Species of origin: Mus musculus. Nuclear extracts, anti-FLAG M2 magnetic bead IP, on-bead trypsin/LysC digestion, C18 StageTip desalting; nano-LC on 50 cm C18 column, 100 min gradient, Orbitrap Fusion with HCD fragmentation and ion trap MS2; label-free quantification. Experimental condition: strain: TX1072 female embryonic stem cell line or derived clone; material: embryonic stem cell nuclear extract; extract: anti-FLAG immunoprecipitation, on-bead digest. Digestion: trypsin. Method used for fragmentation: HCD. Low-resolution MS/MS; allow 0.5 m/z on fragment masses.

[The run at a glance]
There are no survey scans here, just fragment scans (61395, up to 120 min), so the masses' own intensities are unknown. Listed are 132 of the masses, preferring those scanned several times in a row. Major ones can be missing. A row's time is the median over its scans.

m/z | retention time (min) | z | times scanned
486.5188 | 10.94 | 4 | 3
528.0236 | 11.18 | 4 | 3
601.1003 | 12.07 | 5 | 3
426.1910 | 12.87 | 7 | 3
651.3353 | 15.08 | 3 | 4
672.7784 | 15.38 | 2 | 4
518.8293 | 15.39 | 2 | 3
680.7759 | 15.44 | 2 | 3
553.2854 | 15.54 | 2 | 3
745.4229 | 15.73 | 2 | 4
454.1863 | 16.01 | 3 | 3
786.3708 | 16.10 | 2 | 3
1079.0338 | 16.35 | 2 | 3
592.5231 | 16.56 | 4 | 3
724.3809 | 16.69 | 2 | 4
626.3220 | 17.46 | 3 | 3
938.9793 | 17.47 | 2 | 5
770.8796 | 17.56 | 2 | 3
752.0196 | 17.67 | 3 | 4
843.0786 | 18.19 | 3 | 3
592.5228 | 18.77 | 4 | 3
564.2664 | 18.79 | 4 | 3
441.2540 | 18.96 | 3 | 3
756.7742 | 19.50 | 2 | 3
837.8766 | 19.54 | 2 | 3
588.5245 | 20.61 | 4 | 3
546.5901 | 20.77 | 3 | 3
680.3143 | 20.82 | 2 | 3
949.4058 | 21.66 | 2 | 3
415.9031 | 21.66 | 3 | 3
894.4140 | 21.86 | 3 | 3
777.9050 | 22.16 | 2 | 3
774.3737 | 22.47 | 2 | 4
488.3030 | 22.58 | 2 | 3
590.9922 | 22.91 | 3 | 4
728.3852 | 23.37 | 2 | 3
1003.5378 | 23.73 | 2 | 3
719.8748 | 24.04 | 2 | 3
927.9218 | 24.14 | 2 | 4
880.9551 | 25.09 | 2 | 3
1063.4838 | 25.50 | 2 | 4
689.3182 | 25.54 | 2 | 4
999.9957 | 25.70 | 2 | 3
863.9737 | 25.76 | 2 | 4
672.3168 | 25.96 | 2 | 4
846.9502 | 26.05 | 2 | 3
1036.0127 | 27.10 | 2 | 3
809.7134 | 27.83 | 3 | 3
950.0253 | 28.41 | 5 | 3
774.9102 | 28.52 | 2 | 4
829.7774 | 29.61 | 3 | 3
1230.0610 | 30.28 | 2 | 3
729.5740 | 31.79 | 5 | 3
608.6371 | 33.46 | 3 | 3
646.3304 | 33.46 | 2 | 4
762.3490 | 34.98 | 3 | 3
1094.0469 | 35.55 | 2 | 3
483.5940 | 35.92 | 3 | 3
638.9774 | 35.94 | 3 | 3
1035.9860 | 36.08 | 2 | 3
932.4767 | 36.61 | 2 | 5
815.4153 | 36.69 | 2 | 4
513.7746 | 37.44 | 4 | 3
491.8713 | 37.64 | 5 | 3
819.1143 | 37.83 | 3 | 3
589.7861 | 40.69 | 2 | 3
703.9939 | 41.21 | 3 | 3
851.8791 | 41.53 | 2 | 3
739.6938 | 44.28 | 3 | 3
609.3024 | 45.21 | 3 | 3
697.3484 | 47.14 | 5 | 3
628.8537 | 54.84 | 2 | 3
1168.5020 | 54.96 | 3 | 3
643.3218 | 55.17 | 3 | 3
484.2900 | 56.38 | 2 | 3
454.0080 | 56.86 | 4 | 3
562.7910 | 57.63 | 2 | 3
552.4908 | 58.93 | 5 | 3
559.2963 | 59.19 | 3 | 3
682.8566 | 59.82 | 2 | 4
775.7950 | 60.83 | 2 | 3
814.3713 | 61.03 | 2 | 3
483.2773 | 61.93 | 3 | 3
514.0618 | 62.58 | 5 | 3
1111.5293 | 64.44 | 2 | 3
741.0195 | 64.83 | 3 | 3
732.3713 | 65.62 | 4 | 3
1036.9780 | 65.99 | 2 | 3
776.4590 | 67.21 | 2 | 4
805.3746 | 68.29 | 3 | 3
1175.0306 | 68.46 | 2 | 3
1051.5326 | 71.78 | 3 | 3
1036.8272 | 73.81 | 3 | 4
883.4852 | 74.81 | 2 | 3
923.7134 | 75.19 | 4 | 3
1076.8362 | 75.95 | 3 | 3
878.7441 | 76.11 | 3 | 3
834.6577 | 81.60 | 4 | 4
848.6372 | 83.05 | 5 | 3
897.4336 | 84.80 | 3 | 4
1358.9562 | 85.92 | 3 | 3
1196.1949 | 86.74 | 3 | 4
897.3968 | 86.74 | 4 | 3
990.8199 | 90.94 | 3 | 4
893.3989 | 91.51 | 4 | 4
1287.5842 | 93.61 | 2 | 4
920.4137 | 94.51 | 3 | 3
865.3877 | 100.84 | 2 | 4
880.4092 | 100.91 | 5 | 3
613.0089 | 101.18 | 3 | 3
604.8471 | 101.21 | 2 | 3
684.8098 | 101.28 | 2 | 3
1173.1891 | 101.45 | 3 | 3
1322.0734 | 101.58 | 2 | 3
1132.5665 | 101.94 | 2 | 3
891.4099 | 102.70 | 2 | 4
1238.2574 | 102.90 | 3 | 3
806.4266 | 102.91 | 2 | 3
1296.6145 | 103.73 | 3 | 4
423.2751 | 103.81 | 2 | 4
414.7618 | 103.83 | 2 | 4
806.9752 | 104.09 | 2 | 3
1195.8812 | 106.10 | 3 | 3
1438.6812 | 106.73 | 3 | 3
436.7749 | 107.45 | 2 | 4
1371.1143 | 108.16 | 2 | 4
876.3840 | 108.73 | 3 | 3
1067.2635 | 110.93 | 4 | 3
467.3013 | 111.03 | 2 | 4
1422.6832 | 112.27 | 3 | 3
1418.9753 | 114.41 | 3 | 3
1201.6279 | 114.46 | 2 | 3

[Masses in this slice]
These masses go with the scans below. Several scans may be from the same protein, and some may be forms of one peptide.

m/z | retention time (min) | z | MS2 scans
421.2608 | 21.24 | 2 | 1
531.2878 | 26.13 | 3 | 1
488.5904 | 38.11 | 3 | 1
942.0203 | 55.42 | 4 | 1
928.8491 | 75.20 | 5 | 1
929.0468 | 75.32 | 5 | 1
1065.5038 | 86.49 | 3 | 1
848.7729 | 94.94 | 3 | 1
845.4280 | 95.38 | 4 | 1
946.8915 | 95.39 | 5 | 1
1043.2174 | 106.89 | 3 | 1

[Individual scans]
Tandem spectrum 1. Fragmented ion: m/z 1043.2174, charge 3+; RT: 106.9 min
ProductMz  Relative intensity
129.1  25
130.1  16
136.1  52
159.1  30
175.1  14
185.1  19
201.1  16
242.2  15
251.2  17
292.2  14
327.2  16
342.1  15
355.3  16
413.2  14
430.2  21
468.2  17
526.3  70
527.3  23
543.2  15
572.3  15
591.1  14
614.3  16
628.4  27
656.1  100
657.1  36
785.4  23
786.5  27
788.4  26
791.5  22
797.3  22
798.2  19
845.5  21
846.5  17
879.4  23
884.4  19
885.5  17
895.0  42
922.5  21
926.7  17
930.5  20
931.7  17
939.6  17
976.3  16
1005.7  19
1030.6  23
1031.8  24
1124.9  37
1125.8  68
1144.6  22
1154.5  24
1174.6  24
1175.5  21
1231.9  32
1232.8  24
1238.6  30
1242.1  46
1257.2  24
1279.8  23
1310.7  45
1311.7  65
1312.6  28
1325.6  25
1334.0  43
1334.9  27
Best hit: ALGILTYLGQSAAEAQTQPPWYQLPPGQK picked at isotope +1 (confidence 90%)
Explained peaks: y1-H2O (129.1), Imm-Y (136.1), Imm-W (159.1), b2 (185.1), b3 (242.2), a4 (327.2), b4 (355.3), b5 (468.2), y5 (526.3), y5 isotope (527.3), y11++ (656.1), b16-H2O++ (785.4), b8 (845.5), y8 (930.5), y18++ (1005.7), b10 (1030.6), y23++ (1279.8), y11 (1310.7)

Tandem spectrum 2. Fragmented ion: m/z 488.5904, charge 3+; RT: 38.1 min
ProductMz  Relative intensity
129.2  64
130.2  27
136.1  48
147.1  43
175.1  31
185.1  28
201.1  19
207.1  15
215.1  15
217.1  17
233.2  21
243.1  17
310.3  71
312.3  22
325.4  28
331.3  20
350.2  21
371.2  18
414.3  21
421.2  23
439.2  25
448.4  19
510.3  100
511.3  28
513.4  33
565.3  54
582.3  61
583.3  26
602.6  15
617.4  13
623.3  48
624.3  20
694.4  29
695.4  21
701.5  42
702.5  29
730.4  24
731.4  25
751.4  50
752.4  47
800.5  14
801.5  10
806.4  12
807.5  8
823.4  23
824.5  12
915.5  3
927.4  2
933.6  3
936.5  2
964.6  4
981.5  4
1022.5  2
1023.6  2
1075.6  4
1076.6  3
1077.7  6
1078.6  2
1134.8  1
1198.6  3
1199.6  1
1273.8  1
Best hit: EMKPNLGAIAEYK (confidence 99%)
Explained peaks: y1-H2O (129.2), Imm-Y (136.1), y1 (147.1), a2 (233.2), b2-H2O (243.1), y2 (310.3), y5++ (312.3), b3-H2O (371.2), b8++ or y3-H2O (421.2), y3 (439.2), y4 (510.3), y4 isotope (511.3), b10++ (513.4), b5-H2O (582.3), y11++ (602.6), y5 (623.3), y5 isotope (624.3), y6 (694.4), y7 (751.4), b8-H2O (823.4), b8-H2O isotope (824.5), b9-H2O (936.5), y10 (1075.6), y10 isotope (1076.6)

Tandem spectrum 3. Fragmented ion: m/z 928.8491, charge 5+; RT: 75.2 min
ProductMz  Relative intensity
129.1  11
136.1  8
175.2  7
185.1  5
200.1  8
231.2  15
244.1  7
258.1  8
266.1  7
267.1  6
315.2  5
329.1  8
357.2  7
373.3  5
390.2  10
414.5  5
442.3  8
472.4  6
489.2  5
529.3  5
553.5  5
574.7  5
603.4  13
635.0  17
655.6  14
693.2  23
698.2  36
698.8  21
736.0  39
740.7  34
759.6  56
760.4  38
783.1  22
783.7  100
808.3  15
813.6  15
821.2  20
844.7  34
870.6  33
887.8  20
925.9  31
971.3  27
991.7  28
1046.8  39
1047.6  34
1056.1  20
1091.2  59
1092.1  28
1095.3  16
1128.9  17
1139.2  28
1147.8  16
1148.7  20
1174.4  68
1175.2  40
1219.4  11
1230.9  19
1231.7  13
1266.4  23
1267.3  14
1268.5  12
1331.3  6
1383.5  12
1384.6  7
Best hit: KHEAFESDLAAHQDRVEQIAAIAQELNELDYYDSHNVNTR (confidence 99%)
Explained peaks: Imm-Y (136.1), y1 (175.2), y2-H2O (258.1), b2 (266.1), y3-NH3 (373.3), y3 (390.2), y7++ (414.5), y4 (489.2), b9++ (529.3), y9++ (553.5), y5 (603.4), y10++ (635.0), y6 (740.7), b20+++ (759.6), b21+++ or y20-H2O+++ (783.1), y13++ (813.6), b23+++ (844.7), y14++ (870.6), y16++ (991.7), b18++ (1046.8), y18++ (1091.2), y19++ (1147.8), b21++ (1174.4), b22++ (1230.9), b23++ or y22-H2O++ (1266.4), y11 (1383.5), y11 isotope (1384.6)

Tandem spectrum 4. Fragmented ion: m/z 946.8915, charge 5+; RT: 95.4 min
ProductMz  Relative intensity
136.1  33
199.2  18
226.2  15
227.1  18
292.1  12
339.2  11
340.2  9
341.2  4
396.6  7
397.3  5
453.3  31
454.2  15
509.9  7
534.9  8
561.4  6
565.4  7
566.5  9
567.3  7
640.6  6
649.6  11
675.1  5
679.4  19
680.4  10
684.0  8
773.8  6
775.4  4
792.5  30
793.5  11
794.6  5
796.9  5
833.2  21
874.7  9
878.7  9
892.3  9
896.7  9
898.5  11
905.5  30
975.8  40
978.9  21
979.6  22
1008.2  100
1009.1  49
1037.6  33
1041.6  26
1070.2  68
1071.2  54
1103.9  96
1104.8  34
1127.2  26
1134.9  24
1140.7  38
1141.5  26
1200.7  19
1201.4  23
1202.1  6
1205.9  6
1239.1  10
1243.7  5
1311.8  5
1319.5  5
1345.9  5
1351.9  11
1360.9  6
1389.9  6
Best hit: GNPKLHTPMYFFLSHLSFLDICYSSVFTPKLLQILIM[+15.9949]EDR (confidence 60%)
Explained peaks: Imm-Y (136.1), b4++ (199.2), b4 (397.3), y7++ (453.3), y4 (566.5), y5 (679.4), y5 isotope (680.4), y6-NH3 (775.4), y6 (792.5), y6 isotope (793.5), y7 (905.5)

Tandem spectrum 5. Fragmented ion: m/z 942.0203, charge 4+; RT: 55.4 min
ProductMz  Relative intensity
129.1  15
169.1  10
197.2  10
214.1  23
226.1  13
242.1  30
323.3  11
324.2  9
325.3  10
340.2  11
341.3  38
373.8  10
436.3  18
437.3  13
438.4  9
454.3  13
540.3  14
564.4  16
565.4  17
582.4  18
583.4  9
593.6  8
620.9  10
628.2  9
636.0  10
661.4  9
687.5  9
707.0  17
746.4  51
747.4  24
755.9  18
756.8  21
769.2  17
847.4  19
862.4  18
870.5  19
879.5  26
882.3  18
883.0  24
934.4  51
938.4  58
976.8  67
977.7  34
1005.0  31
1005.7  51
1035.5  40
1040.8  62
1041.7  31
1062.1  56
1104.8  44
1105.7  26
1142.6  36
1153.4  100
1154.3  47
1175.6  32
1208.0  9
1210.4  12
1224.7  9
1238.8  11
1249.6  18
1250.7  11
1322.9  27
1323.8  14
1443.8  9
Best hit: QLVLQPVKGSAPAGNPGAAGPPLKPAVTLTSTPTQGESK (confidence 99%)
Explained peaks: y1-H2O (129.1), a2 (214.1), b2 (242.1), b3-H2O (323.3), y6++ (325.3), b3 (341.3), y7++ (373.8), b4-H2O (436.3), b4 (454.3), b5-H2O (564.4), b5-NH3 (565.4), b5 (582.4), b5 isotope (583.4), b6-H2O (661.4), y7 (746.4), y7 isotope (747.4), y24+++ (769.2), y8 (847.4), b19++ or y17++ (879.5), y28+++ (882.3), y9 (934.4), y19++ (976.8), y20++ or b22++ (1005.0), y10 (1035.5), y21++ (1040.8), y34+++ (1062.1), y23++ (1104.8), y36+++ (1142.6), y24++ (1153.4), y37+++ (1175.6), y25++ (1210.4), y26++ (1238.8), y12 (1249.6), y12 isotope (1250.7), y28++ (1322.9), b15-NH3 (1443.8)

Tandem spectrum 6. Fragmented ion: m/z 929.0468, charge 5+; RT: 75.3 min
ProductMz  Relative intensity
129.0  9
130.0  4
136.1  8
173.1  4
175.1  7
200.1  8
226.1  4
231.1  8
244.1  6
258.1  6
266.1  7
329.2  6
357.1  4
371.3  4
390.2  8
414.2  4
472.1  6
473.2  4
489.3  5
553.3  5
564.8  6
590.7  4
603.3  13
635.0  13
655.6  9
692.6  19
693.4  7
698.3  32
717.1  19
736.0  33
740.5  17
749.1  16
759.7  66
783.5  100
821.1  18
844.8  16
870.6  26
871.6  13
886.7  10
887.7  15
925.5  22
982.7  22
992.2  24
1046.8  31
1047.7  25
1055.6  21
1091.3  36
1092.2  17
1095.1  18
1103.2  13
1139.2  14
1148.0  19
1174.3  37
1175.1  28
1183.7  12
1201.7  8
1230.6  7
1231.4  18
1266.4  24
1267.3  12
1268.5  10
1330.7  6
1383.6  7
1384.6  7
Best hit: KHEAFESDLAAHQDRVEQIAAIAQELNELDYYDSHNVNTR picked at isotope +1 (confidence 30%) or KHEAFESDLAAHQDRVEQIAAIAQ[+0.9840]ELNELDYYDSHNVNTR (confidence 25%) or KHEAFESDLAAHQDRVEQIAAIAQELN[+0.9840]ELDYYDSHNVNTR (confidence 15%) or KHEAFESDLAAHQ[+0.9840]DRVEQIAAIAQELNELDYYDSHNVNTR (confidence 5%)
Explained peaks, taking the likeliest candidate: Imm-Y (136.1), y1 (175.1), y2-H2O (258.1), b2 (266.1), y3 (390.2), y7++ (414.2), y4 (489.3), y9++ (553.3), b10++ (564.8), y5 (603.3), y10++ (635.0), y11++ (692.6), y6 (740.5), y12++ (749.1), b20+++ (759.7), b22+++ (821.1), y14++ (870.6), b17++ (982.7), b18++ (1046.8), y17++ (1055.6), y18++ (1091.3), b19++ (1103.2), y29+++ or y19++ (1148.0), b21++ (1174.3), b22++ (1230.6), b23++ or y22-H2O++ (1266.4), y11 (1383.6), y11 isotope (1384.6)

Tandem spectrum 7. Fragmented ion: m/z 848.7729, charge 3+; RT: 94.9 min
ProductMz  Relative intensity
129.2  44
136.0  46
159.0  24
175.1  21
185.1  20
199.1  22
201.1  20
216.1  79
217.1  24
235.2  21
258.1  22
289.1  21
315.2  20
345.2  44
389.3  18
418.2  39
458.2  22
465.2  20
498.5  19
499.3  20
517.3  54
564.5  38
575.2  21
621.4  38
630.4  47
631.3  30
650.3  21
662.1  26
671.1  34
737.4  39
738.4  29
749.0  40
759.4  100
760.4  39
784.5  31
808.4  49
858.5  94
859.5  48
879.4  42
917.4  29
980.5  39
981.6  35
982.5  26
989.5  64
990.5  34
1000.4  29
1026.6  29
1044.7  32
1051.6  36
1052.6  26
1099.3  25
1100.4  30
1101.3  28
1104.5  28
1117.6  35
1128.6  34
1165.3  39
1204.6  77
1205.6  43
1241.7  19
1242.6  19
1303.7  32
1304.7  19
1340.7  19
Best hit: SQELGDEKIQIVSQMVELVENR (confidence 99%)
Explained peaks: y1 (175.1), b2-NH3 (199.1), b2 (216.1), y2 (289.1), b3 (345.2), y3 (418.2), b4 (458.2), y4-H2O (499.3), y4 (517.3), b11++ (621.4), y5 (630.4), b12-H2O++ (662.1), b12++ (671.1), y6 (759.4), y6 isotope (760.4), y7 (858.5), y7 isotope (859.5), y8 (989.5), y8 isotope (990.5), b9 (1000.4), y9 (1117.6), b10 or b20++ (1128.6), y20++ (1165.3), y10 (1204.6), y10 isotope (1205.6), b11 (1241.7), y11 (1303.7), y11 isotope (1304.7), b12 (1340.7)

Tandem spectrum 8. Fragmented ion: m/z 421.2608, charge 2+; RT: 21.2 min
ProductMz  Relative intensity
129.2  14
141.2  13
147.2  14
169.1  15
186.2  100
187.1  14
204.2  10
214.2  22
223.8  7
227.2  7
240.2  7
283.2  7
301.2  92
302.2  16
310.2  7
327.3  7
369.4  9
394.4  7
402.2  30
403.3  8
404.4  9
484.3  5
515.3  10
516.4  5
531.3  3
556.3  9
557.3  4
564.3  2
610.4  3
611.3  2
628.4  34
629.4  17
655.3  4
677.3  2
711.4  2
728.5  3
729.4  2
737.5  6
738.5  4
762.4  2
Best hit: NVLITPGK (confidence 99%)
Explained peaks: y1-H2O (129.2), y1 (147.2), a2 (186.2), y2 (204.2), b2 (214.2), y3-H2O (283.2), y3 (301.2), b3-NH3 (310.2), b3 (327.3), y4 (402.2), y4 isotope (403.3), y5 (515.3), y5 isotope (516.4), y6 (628.4), y6 isotope (629.4), b7-H2O (677.3)

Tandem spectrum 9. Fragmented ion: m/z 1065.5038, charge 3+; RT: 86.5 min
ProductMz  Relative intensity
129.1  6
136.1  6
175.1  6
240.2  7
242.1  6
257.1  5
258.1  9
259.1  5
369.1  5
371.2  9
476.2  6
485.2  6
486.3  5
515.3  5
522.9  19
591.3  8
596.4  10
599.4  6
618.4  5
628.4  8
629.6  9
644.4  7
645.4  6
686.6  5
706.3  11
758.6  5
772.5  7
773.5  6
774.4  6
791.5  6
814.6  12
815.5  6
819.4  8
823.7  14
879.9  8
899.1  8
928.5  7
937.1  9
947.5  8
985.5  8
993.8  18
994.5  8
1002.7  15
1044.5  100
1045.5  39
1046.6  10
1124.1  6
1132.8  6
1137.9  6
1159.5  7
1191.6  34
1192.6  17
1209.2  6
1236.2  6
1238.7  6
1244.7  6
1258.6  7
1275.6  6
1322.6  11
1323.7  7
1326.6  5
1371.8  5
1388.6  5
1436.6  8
Best hit: QQEFEQKEEVLQELNMFPQLDDEATR (confidence 99%)
Explained peaks: y1 (175.1), b2-NH3 (240.2), b2 (257.1), y2-H2O (258.1), b3-NH3 (369.1), y4 (476.2), b4-H2O (515.3), y9++ (522.9), y5 (591.3), y10++ (596.4), y6 (706.3), b13-H2O++ (814.6), y7 (819.4), b13++ (823.7), b14++ (879.9), b15++ (937.1), y8 (947.5), b16-H2O++ (993.8), b16++ (1002.7), y9 (1044.5), y9 isotope (1045.5), b9-NH3 (1159.5), y10 (1191.6), y10 isotope (1192.6), b20-H2O++ (1236.2), b10 (1275.6), y11 (1322.6), y11 isotope (1323.7), b11 (1388.6), y12 (1436.6)

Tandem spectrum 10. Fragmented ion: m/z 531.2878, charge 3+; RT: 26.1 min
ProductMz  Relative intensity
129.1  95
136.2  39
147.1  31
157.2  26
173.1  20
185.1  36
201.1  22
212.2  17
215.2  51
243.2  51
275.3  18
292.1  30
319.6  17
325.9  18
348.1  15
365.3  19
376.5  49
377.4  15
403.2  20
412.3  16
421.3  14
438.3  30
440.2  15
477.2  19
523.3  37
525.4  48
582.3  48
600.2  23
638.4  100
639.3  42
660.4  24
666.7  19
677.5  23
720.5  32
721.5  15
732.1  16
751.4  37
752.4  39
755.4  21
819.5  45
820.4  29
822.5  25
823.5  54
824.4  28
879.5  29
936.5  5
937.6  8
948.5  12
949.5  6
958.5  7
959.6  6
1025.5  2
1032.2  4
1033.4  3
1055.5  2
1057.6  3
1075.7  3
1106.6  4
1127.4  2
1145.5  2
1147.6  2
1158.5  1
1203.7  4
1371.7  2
Relative to scan 2, the neutral mass is about 128.09 Da heavier. The peaks in common include scan 2's y1. Moved by the same mass, divided by the ion's charge: scan 2's y2 to 438.3 (y3 here), y4 to 638.4 (y5 here), y5 to 751.4 (y6 here), y5++ to 376.5 (y6++ here), y6 to 822.5 (y7 here).
Best hit: EMKPNLGAIAEYKK (confidence 99%)
Explained peaks: y1-H2O (129.1), Imm-Y (136.2), y1 (147.1), y2 (275.3), y6++ (376.5), y7-NH3++ or y7-H2O++ (403.2), b8++ or y3-NH3 (421.3), y3 (438.3), y8++ (440.2), parent-H2O+++ (525.4), b5-H2O (582.3), b5 (600.2), y5 (638.4), y5 isotope (639.3), y12++ (666.7), y13++ (732.1), y6 (751.4), b7-H2O (752.4), y7 (822.5), b8-H2O (823.5), b8-H2O isotope (824.4), y8 (879.5), b9-H2O (936.5), b10 (1025.5), y10 (1106.6), y11 (1203.7)

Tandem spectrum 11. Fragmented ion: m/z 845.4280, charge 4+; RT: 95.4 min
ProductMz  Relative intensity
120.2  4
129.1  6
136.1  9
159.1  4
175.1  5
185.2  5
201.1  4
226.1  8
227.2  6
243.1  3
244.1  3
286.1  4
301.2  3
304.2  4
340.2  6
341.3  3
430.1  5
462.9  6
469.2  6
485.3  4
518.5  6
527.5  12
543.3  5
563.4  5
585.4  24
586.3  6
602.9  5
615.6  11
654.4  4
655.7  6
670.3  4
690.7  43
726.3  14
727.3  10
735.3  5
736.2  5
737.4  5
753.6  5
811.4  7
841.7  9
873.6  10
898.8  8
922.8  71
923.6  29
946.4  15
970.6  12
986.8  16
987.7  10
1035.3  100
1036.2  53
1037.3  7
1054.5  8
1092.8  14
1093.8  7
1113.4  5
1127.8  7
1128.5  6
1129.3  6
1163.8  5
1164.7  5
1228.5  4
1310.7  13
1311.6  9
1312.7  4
Best hit: QRNSVPELEAADPGAPSSGPVDLFRELLEER (confidence 90%)
Explained peaks: Imm-F (120.2), y1 (175.1), y2-H2O (286.1), y2 (304.2), b8++ (462.9), b4-NH3 (469.2), b9++ (527.5), b5 (585.4), b5 isotope (586.3), y9++ (602.9), y16+++ (615.6), y19+++ (690.7), b7 (811.4), y16++ (922.8), y18++ (986.8), y19++ (1035.3), y20++ (1092.8), y22++ (1163.8), y23++ (1228.5), b12 (1310.7), b12 isotope (1311.6)

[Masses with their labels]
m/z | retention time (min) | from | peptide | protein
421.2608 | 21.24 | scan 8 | NVLITPGK | Prr11
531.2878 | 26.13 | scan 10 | EMKPNLGAIAEYKK | Smc4
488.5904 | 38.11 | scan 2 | EMKPNLGAIAEYK | Smc4
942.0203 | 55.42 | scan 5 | QLVLQPVKGSAPAGNPGAAGPPLKPAVTLTSTPTQGESK | Chd8
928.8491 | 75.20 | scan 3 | KHEAFESDLAAHQDRVEQIAAIAQELNELDYYDSHNVNTR | Actn4
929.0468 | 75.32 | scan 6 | KHEAFESDLAAHQDRVEQIAAIAQELNELDYYDSHNVNTR picked at isotope +1 (only a guess) | Actn4, if the peptide is right
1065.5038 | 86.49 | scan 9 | QQEFEQKEEVLQELNMFPQLDDEATR | Gnl3l
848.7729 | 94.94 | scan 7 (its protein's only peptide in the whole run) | SQELGDEKIQIVSQMVELVENR | Ing1 (rests on one peptide)
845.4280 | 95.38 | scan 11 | QRNSVPELEAADPGAPSSGPVDLFRELLEER | Leng1
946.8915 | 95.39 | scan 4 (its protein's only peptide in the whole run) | GNPKLHTPMYFFLSHLSFLDICYSSVFTPKLLQILIM[+15.9949]EDR (uncertain) | Or5d41, if the peptide is right (rests on one peptide)
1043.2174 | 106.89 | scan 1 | ALGILTYLGQSAAEAQTQPPWYQLPPGQK picked at isotope +1 | Leng1

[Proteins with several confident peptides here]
- Scans 1 and 11: 2 peptides of Leukocyte receptor cluster member 1 homolog (Leng1, Q9DB98). These scans cover residues 56-86 and 110-138 of its 261 residues.
- Scans 2 and 10: 2 peptides of Structural maintenance of chromosomes protein 4 (Smc4, Q8CG47). These scans cover residues 1083-1096 of its 1286 residues.